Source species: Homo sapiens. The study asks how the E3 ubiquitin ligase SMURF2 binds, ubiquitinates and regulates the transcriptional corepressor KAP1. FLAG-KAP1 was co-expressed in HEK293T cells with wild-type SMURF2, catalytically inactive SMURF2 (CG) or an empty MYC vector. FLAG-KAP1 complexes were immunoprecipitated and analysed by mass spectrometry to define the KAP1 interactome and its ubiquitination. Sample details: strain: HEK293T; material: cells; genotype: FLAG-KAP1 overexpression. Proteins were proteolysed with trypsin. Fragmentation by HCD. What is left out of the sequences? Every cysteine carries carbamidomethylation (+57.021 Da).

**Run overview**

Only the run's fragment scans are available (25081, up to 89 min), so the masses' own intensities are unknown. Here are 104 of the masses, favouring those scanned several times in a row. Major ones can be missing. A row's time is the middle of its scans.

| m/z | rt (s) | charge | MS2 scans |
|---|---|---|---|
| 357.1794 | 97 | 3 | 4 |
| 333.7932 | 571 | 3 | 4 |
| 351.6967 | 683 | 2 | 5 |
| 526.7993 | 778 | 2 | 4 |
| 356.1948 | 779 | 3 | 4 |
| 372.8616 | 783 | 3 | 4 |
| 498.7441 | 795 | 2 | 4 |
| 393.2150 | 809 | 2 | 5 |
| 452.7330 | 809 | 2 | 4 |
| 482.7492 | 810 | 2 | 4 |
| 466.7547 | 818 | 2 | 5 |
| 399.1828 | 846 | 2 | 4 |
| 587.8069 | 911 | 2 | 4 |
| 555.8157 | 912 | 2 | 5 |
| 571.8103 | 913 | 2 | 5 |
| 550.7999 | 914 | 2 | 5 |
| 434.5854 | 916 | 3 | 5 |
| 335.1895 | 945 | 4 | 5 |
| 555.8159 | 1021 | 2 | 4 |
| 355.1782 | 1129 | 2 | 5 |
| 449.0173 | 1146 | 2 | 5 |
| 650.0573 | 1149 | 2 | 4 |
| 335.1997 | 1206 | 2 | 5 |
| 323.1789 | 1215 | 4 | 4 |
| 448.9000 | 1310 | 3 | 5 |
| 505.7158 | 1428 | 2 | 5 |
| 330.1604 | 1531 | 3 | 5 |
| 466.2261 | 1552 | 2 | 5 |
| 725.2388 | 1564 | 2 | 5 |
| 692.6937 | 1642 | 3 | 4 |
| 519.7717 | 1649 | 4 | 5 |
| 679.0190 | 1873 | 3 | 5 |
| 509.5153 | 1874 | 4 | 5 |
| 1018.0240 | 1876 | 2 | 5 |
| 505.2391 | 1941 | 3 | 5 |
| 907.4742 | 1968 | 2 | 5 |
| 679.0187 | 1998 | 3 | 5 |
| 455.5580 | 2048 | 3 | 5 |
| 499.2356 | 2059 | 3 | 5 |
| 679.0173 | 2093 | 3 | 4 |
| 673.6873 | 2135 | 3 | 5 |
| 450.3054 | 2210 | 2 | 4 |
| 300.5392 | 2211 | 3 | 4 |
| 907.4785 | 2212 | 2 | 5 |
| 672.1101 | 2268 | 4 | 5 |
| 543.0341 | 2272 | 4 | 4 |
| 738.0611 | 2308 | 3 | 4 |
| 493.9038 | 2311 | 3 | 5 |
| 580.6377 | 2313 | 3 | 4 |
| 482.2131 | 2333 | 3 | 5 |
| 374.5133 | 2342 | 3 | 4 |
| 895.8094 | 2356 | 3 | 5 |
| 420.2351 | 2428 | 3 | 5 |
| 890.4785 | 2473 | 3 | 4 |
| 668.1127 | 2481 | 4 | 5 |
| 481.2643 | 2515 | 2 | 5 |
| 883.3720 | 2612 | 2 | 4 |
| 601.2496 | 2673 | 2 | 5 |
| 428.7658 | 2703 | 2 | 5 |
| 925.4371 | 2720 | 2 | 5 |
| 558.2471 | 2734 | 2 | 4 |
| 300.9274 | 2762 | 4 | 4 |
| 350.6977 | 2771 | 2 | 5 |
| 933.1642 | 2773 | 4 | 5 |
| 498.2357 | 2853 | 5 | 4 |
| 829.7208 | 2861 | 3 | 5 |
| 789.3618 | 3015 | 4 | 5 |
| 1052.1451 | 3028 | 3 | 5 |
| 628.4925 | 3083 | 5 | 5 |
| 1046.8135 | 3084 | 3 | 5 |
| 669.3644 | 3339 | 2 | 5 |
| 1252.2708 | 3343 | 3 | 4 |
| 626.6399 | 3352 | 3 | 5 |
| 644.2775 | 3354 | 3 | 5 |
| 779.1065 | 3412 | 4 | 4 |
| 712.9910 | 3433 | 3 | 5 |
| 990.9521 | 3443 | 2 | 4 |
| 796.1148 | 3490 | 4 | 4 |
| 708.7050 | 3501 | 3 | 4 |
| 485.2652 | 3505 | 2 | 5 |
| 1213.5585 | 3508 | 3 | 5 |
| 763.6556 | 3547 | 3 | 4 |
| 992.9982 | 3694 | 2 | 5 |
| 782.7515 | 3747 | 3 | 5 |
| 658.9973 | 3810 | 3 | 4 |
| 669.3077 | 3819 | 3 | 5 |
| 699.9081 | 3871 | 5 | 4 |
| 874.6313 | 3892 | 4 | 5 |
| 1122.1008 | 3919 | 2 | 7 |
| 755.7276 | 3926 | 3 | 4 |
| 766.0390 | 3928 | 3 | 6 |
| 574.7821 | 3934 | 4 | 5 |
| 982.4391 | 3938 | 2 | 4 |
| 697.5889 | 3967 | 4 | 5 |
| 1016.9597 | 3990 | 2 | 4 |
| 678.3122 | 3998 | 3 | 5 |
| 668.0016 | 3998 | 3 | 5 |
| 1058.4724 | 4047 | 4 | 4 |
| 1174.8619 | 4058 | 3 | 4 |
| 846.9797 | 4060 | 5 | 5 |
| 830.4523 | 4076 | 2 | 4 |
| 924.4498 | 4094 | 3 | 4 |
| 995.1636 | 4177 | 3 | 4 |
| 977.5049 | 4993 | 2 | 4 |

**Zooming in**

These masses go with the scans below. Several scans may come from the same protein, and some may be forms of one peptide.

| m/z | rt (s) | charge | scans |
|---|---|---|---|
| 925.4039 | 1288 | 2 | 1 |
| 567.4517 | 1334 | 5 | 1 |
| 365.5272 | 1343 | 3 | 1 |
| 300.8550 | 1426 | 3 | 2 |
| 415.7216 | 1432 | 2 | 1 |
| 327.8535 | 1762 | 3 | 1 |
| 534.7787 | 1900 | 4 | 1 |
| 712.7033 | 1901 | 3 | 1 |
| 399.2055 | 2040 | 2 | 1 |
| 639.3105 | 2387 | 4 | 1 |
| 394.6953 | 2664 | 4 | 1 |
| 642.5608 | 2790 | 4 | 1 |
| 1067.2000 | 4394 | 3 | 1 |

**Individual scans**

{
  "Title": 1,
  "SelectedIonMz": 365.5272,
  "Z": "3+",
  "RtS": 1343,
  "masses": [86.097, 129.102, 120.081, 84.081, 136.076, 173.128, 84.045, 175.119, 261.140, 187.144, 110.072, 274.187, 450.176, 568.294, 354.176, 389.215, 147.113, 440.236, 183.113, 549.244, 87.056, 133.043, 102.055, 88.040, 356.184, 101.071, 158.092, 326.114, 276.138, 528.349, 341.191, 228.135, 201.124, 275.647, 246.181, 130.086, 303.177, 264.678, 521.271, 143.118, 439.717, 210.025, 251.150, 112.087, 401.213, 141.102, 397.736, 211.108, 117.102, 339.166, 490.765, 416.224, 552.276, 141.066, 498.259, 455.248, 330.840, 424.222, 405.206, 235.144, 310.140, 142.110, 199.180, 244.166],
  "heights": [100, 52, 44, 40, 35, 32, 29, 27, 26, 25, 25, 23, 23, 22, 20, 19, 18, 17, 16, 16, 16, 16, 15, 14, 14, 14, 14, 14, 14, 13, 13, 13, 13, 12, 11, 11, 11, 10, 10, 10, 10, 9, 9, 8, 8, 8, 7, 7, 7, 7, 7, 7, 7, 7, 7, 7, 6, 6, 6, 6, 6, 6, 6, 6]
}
Fragment annotation:
  175.119 y1
  303.177 y2
  440.236 y3
  568.294 y4
  341.191 y5 2+
  397.736 y6 2+
  455.248 y7 2+
  490.765 y8 2+
  276.138 y4-NH3 2+
  87.056 a1
  158.092 a2
  84.045 Q-NH3 immonium
  86.097 L/I immonium
  88.040 D immonium
  101.071 Q immonium
  110.072 H immonium
  112.087 R-NH3 immonium
Plausible peptides:
  NADLIQHQR 0.99
From: Zinc finger protein 773 (ZNF773, Q6PK81)

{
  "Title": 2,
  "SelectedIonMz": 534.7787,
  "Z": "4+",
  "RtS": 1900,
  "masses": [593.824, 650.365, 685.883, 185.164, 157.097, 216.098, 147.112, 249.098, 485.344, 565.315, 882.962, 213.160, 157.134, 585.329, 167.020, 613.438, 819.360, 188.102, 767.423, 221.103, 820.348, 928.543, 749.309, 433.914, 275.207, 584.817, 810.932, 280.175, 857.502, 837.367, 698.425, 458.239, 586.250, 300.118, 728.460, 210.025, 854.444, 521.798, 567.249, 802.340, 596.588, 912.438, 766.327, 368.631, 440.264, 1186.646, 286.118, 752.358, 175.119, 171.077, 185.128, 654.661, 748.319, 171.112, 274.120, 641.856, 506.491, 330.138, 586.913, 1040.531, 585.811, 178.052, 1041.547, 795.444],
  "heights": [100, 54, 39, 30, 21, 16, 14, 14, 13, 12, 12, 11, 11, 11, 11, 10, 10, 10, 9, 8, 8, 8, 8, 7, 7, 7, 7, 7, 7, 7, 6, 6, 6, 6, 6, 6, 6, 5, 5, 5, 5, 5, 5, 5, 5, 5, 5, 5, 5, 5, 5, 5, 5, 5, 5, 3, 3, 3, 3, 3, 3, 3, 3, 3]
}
Fragment annotation:
  147.112 y1
  275.207 y2
  485.344 y4
  613.438 y5
  728.460 y6
  857.502 y7
  928.543 y8
  521.798 y9 2+
  565.315 y10 2+
  1186.646 y11
  593.824 y11 2+
  650.365 y12 2+
  433.914 y12 3+
  685.883 y13 2+
  767.423 y14 2+
  810.932 y15 2+
  854.444 y16 2+
  882.962 y17 2+
  157.097 b2
  766.327 b8
  837.367 b9
  584.817 y11-H2O 2+
  641.856 y12-NH3 2+
  586.250 b7-NH3
  748.319 b8-H2O
  749.309 b8-NH3
  819.360 b9-H2O
  820.348 b9-NH3
  157.134 int AL-CO
  171.112 int LG
  185.128 int AL
  188.102 int NT-CO
  216.098 int NT
  330.138 int GSNA
Plausible peptides:
  GVNTGSSYALGSNAEDKPIKK 0.99
From: Zinc finger protein 480 (ZNF480, Q8WV37)

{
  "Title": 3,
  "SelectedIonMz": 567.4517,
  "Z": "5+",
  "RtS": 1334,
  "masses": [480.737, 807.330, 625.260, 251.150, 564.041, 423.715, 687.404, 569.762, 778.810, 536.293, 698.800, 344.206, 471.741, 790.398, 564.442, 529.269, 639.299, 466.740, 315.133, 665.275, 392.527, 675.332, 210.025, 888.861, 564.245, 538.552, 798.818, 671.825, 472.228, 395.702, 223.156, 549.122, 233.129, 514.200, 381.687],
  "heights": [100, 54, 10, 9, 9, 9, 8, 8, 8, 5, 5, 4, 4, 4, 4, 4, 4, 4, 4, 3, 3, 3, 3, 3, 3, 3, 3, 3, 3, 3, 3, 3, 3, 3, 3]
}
Fragment annotation:
  665.275 y5
  569.762 y9 2+
  698.800 y11 2+
  778.810 y12 2+
  807.330 y13 2+
  538.552 y13 3+
  888.861 y14 2+
  625.260 y15 3+
  251.150 b2
  423.715 b8 2+
  480.737 b9 2+
  529.269 b10 2+
  639.299 b12 2+
  798.818 y13-NH3 2+
  472.228 b9-NH3 2+
  223.156 a2
  564.041 precursor-NH3 5+
  564.245 precursor-NH3 5+ 13C
  564.442 precursor-NH3 5+ 13C2
Plausible peptides:
  HIISHSGNNPYGCEECGKKPCTCK 0.90
From: Zinc finger protein 124 (ZNF124, Q15973)

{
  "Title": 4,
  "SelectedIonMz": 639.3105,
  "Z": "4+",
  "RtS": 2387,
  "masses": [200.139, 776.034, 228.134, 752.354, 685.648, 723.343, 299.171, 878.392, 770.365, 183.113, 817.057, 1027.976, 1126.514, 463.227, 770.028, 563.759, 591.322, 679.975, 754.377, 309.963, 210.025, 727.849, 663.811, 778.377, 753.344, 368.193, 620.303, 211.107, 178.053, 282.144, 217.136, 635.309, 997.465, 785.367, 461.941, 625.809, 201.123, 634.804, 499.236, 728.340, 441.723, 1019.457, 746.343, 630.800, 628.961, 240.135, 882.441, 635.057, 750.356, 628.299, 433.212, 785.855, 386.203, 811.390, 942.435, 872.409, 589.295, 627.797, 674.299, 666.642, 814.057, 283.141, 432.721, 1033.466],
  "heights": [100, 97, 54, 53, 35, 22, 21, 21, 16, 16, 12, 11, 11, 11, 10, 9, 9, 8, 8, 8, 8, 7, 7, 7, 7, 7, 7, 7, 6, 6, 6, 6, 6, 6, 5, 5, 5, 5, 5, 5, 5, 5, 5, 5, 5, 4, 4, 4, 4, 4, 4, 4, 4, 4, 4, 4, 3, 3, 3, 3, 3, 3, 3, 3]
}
Fragment annotation:
  463.227 y4
  591.322 y5
  754.377 y6
  882.441 y7
  441.723 y7 2+
  997.465 y8
  499.236 y8 2+
  1126.514 y9
  563.759 y9 2+
  620.303 y10 2+
  663.811 y11 2+
  727.849 y12 2+
  785.367 y13 2+
  878.392 y15 2+
  942.435 y16 2+
  666.642 y17 3+
  1027.976 y18 2+
  685.648 y18 3+
  723.343 y19 3+
  752.354 y20 3+
  776.034 y21 3+
  228.134 b2
  299.171 b3
  386.203 b4
  432.721 y7-H2O 2+
  433.212 y7-NH3 2+
  1019.457 y18-NH3 2+
  211.107 b2-NH3
  282.144 b3-NH3
  368.193 b4-H2O
  770.365 b15-NH3 2+
  200.139 a2
  634.804 precursor-NH3 4+
  183.113 int SI-H2O
  201.123 int SI
  635.057 precursor-NH3 4+ 13C
  635.309 precursor-NH3 4+ 13C2
Plausible peptides:
  NLASIGNKGEDQSIEDQYKNSSR selected as M+1 0.99
From: Zinc finger protein 124 (ZNF124, Q15973)

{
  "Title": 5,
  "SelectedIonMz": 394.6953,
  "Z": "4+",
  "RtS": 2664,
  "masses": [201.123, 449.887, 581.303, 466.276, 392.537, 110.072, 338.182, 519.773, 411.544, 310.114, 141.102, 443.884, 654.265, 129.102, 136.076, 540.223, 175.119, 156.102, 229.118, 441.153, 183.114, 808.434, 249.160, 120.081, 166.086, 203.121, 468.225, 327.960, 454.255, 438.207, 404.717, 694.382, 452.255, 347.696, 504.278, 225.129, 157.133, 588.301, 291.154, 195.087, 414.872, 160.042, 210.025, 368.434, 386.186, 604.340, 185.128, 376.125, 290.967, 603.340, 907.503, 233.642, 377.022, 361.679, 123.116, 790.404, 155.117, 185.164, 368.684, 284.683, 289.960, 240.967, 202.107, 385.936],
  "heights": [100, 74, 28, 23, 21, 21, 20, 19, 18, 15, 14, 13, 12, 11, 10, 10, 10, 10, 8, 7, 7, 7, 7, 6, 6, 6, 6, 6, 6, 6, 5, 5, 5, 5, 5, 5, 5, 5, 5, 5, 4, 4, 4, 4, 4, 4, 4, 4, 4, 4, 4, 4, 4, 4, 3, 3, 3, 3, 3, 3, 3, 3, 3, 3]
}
Fragment annotation:
  175.119 y1
  338.182 y2
  466.276 y3
  233.642 y3 2+
  581.303 y4
  291.154 y4 2+
  694.382 y5
  347.696 y5 2+
  808.434 y6
  404.717 y6 2+
  907.503 y7
  454.255 y7 2+
  519.773 y8 2+
  588.301 y9 2+
  392.537 y9 3+
  411.544 y10 3+
  449.887 y11 3+
  229.118 b2
  225.129 y3-NH3 2+
  201.123 a2
  195.087 int GH
  310.114 int DGH
  441.153 int DGHM
  110.072 H immonium
  136.076 Y immonium
Plausible peptides:
  DIDGHMVNLDKYR 0.99
From: Phospholipid hydroperoxide glutathione peroxidase GPX4 (GPX4, P36969)

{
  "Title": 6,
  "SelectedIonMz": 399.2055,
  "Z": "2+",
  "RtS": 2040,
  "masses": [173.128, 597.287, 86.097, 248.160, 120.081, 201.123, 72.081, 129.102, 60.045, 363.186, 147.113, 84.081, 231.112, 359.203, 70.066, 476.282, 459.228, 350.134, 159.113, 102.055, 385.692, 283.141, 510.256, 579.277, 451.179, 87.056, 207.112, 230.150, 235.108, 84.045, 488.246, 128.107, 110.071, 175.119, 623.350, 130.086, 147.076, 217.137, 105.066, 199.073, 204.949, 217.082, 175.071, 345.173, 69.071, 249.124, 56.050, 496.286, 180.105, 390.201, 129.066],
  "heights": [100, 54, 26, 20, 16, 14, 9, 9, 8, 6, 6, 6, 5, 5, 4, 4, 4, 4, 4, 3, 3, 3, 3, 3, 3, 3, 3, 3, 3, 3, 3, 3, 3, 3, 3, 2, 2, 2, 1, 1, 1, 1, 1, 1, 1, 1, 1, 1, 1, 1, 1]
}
Fragment annotation:
  147.113 y1
  248.160 y2
  363.186 y3
  510.256 y4
  597.287 y5
  201.123 b2
  129.102 y1-H2O
  130.086 y1-NH3
  230.150 y2-H2O
  345.173 y3-H2O
  579.277 y5-H2O
  60.045 a1
  173.128 a2
  390.201 precursor-H2O 2+
  199.073 int DT-H2O
  207.112 int SF-CO
  217.082 int DT
  235.108 int SF
  350.134 int SFD
  451.179 int SFDT
  84.081 K-NH3 immonium
  86.097 L/I immonium
  120.081 F immonium
Plausible peptides:
  SISFDTK 0.99
From: Zinc finger protein 23 (ZNF23, P17027)

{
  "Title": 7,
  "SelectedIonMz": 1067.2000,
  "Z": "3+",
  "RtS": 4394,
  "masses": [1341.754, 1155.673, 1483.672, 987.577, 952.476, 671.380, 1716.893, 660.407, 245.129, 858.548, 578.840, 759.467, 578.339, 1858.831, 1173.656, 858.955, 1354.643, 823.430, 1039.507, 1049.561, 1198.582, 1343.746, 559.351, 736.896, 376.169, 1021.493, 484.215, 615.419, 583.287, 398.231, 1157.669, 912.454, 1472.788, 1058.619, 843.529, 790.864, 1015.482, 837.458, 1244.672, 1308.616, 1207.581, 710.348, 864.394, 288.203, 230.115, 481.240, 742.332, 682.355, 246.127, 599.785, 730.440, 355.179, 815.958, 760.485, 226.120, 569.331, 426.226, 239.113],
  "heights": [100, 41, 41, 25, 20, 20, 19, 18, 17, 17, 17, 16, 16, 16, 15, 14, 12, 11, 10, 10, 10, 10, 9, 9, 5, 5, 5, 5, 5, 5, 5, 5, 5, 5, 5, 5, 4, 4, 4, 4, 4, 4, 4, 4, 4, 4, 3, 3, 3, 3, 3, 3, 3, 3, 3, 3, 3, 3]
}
Fragment annotation:
  288.203 y2
  559.351 y5
  660.407 y6
  759.467 y7
  858.548 y8
  987.577 y9
  1173.656 y10
  1341.754 y12
  671.380 y12 2+
  1472.788 y13
  736.896 y13 2+
  1716.893 y15
  858.955 y15 2+
  239.113 b2
  481.240 b4
  710.348 b6
  823.430 b7
  952.476 b8
  1039.507 b9
  1354.643 b11
  1483.672 b12
  742.332 b12 2+
  790.864 b13 2+
  864.394 b14 2+
  1858.831 b15
  1155.673 y10-H2O
  578.339 y10-H2O 2+
  1021.493 b9-H2O
  1207.581 b10-H2O
  682.355 a6
  230.115 int TQ
  245.129 int PF
  355.179 int PAW
  376.169 int PFM
  583.287 int PAWEV
  578.840 y10-H2O 2+ 13C
Plausible peptides:
  THEITQLESWEEPFMPAWEVVTSAILR 0.99
From: Zinc finger protein 773 (ZNF773, Q6PK81)

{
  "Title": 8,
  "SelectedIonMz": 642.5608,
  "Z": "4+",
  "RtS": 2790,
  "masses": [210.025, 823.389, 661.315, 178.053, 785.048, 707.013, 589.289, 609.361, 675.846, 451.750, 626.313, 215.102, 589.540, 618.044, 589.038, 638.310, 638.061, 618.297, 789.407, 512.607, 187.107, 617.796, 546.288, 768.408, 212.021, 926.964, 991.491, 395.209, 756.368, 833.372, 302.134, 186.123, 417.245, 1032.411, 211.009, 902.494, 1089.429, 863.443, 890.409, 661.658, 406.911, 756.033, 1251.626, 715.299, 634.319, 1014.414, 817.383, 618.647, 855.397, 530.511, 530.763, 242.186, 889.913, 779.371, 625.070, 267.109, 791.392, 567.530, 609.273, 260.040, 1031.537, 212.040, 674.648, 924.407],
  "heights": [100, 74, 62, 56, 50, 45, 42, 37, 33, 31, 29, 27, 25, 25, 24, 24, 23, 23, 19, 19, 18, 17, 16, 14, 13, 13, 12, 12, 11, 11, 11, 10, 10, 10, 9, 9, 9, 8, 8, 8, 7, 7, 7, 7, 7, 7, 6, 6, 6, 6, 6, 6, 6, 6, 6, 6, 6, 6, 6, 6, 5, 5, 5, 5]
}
Fragment annotation:
  417.245 y3
  546.288 y4
  661.315 y5
  789.407 y6
  395.209 y6 2+
  902.494 y7
  451.750 y7 2+
  1031.537 y8
  1251.626 y10
  626.313 y10 2+
  675.846 y11 2+
  768.408 y13 2+
  512.607 y13 3+
  926.964 y16 2+
  991.491 y17 2+
  707.013 y18 3+
  756.033 y19 3+
  785.048 y20 3+
  589.038 y20 4+
  823.389 y21 3+
  215.102 b2
  302.134 b3
  715.299 b6
  609.273 b11 2+
  833.372 b15 2+
  889.913 b16 2+
  674.648 b18 3+
  589.289 y9-NH3 2+
  617.796 y10-NH3 2+
  1014.414 b9-H2O
  187.107 a2
  638.061 precursor-H2O 4+
  638.310 precursor-NH3 4+
  186.123 int GK
  242.186 int LK
  267.109 int HE
  618.297 y10-NH3 2+ 13C
  756.368 y19 3+ 13C
  890.409 b16 2+ 13C
Plausible peptides:
  VDSFHESTEGKVGYELKDEIER 0.99
From: U4/U6 small nuclear ribonucleoprotein Prp31 (PRPF31, Q8WWY3)

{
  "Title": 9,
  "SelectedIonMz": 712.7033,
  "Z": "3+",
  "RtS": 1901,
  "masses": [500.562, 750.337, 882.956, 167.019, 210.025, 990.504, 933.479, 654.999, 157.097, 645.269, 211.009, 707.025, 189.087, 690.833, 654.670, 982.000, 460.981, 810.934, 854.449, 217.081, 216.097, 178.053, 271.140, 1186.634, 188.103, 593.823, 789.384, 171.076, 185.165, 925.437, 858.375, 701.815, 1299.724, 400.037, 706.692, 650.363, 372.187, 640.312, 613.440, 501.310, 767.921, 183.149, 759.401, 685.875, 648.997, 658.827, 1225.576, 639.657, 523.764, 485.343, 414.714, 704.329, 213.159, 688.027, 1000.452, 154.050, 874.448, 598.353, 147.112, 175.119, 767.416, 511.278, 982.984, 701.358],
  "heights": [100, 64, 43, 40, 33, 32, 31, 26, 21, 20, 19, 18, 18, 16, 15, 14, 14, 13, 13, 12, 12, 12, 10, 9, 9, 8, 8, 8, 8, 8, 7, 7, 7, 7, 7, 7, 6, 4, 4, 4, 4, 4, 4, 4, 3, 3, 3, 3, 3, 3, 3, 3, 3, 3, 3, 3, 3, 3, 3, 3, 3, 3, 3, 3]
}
Same neutral mass as scan 2, in a different charge state and at about the same time. The peaks in common include that scan's y5, y11, y11 2+, y12 2+, y14 2+, y15 2+, y16 2+ and y17 2+.
Fragment annotation:
  147.112 y1
  485.343 y4
  613.440 y5
  1186.634 y11
  593.823 y11 2+
  1299.724 y12
  650.363 y12 2+
  767.416 y14 2+
  810.934 y15 2+
  854.449 y16 2+
  882.956 y17 2+
  933.479 y18 2+
  990.504 y19 2+
  157.097 b2
  271.140 b3
  372.187 b4
  874.448 y17-NH3 2+
  982.000 y19-NH3 2+
  706.692 precursor-H2O 3+
  707.025 precursor-NH3 3+
  767.921 y14 2+ 13C
Plausible peptides:
  GVNTGSSYALGSNAEDKPIKK 0.99
From: Zinc finger protein 480 (ZNF480, Q8WV37)

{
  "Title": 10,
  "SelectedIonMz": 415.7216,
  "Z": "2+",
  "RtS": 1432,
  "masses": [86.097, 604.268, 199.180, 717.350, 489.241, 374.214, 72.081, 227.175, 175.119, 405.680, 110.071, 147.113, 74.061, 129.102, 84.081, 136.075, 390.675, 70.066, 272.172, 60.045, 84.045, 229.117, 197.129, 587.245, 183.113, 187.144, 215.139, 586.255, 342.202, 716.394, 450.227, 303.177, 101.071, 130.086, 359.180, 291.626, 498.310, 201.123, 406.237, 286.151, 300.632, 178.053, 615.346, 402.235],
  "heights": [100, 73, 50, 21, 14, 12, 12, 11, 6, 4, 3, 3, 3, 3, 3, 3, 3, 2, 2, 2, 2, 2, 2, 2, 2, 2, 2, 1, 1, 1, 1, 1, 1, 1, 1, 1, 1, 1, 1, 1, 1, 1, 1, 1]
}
Fragment annotation:
  175.119 y1
  303.177 y2
  374.214 y3
  489.241 y4
  604.268 y5
  717.350 y6
  359.180 y6 2+
  227.175 b2
  342.202 b3
  286.151 y2-NH3
  586.255 y5-H2O
  587.245 y5-NH3
  199.180 a2
  201.123 int LD-CO
  229.117 int LD
  84.045 Q-NH3 immonium
  86.097 L/I immonium
  101.071 Q immonium
Plausible peptides:
  LLDDAQR 0.99
From: Zinc finger protein 773 (ZNF773, Q6PK81) (or a close relative)

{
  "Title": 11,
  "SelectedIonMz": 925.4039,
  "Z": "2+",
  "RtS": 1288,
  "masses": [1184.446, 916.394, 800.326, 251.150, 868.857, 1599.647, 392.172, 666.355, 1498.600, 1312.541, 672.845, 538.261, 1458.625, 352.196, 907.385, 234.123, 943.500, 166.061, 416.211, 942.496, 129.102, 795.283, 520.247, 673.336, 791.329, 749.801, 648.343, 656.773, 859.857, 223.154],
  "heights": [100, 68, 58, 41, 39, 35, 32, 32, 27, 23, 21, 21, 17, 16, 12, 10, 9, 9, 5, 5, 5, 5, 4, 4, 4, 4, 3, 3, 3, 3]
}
Fragment annotation:
  392.172 y3
  795.283 y6
  1184.446 y9
  1312.541 y10
  656.773 y10 2+
  1498.600 y12
  749.801 y12 2+
  1599.647 y13
  800.326 y13 2+
  868.857 y14 2+
  251.150 b2
  352.196 b3
  538.261 b5
  666.355 b6
  1458.625 b12
  791.329 y13-H2O 2+
  859.857 y14-H2O 2+
  520.247 b5-H2O
  648.343 b6-H2O
  223.154 a2
  916.394 precursor-H2O 2+
  416.211 int TGEK
Plausible peptides:
  IHTGEKPYECQDCGR 0.85
From: Zinc finger protein 8 (ZNF8, P17098)

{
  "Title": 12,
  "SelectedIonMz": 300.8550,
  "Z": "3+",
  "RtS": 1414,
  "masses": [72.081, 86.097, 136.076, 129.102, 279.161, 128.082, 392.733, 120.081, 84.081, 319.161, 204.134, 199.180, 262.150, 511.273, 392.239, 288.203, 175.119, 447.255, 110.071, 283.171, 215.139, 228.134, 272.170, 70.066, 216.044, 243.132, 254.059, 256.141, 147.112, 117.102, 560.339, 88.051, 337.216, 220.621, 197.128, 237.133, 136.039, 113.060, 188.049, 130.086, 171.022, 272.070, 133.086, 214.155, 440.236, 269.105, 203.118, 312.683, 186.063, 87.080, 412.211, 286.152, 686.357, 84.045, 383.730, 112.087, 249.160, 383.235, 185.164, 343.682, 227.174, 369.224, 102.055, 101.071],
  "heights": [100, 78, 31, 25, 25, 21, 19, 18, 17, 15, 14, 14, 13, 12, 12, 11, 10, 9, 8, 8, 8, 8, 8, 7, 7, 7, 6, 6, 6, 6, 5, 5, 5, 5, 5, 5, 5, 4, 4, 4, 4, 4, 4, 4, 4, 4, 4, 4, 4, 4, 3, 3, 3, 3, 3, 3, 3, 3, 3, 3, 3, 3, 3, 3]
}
Fragment annotation:
  147.112 y1
  204.134 y2
  319.161 y3
  447.255 y4
  560.339 y5
  337.216 y6 2+
  228.134 b2
  129.102 y1-H2O
  130.086 y1-NH3
  392.733 y7-NH3 2+
  199.180 int LI-CO
  227.174 int LI
  72.081 V immonium
  84.045 Q-NH3 immonium
  84.081 K-NH3 immonium
  86.097 L/I immonium
  101.071 Q immonium
Plausible peptides:
  VQLIKN(deam)GK 0.99
From: Small ribosomal subunit protein uS12 (RPS23, P62266)

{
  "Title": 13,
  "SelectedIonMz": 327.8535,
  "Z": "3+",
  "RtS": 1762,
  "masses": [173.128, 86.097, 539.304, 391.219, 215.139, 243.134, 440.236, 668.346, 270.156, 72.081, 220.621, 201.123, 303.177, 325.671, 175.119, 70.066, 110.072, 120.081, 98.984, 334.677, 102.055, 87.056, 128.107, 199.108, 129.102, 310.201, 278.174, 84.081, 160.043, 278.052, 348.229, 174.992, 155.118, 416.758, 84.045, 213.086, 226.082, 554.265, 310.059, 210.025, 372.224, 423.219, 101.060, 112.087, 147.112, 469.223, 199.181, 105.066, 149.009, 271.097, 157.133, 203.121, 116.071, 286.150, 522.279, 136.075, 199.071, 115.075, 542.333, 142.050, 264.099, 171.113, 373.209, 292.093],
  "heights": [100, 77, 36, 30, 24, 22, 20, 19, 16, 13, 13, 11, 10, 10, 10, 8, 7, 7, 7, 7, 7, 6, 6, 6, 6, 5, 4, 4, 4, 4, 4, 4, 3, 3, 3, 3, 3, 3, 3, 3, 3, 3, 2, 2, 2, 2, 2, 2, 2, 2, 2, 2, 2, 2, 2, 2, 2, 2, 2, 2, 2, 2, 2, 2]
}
Fragment annotation:
  175.119 y1
  303.177 y2
  440.236 y3
  220.621 y3 2+
  539.304 y4
  270.156 y4 2+
  668.346 y5
  334.677 y5 2+
  391.219 y6 2+
  201.123 b2
  286.150 y2-NH3
  522.279 y4-NH3
  325.671 y5-H2O 2+
  173.128 a2
  215.139 int LE-CO
  243.134 int LE
  72.081 V immonium
  84.045 E-H2O immonium
  86.097 L/I immonium
  102.055 E immonium
  110.072 H immonium
  112.087 R-NH3 immonium
Plausible peptides:
  SILEVHQR 0.99
From: Zinc finger protein 607 (ZNF607, Q96SK3)

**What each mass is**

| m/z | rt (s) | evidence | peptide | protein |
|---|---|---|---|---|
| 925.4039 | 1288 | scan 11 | IHTGEKPYECQDCGR | ZNF8 |
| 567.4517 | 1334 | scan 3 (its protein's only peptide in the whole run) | HIISHSGNNPYGCEECGKKPCTCK | ZNF124 (rests on one peptide) |
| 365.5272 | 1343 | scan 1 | NADLIQHQR | ZNF773 |
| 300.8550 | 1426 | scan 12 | VQLIKN(deam)GK | RPS23 |
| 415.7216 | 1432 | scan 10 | LLDDAQR | ZNF773 (or a close relative) |
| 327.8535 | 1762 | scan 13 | SILEVHQR | ZNF607 |
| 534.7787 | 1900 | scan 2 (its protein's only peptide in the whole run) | GVNTGSSYALGSNAEDKPIKK | ZNF480 (rests on one peptide) |
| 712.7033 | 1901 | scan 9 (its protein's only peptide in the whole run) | GVNTGSSYALGSNAEDKPIKK | ZNF480 (rests on one peptide) |
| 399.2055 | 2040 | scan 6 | SISFDTK | ZNF23 |
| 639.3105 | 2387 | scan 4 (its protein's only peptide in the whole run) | NLASIGNKGEDQSIEDQYKNSSR selected as M+1 | ZNF124 (rests on one peptide) |
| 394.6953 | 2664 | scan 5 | DIDGHMVNLDKYR | GPX4 |
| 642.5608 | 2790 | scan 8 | VDSFHESTEGKVGYELKDEIER | PRPF31 |
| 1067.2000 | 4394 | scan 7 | THEITQLESWEEPFMPAWEVVTSAILR | ZNF773 |

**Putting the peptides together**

- Scans 1, 7 and 10: 3 peptides of Zinc finger protein 773 (ZNF773, Q6PK81). These scans cover residues 31-37, 61-87 and 259-267 of its 442 residues. 1 of the peptides could also come from a close relative.
- Scans 3 and 4: 2 peptides of Zinc finger protein 124 (ZNF124, Q15973). These scans cover residues 48-70 and 74-97 of its 351 residues.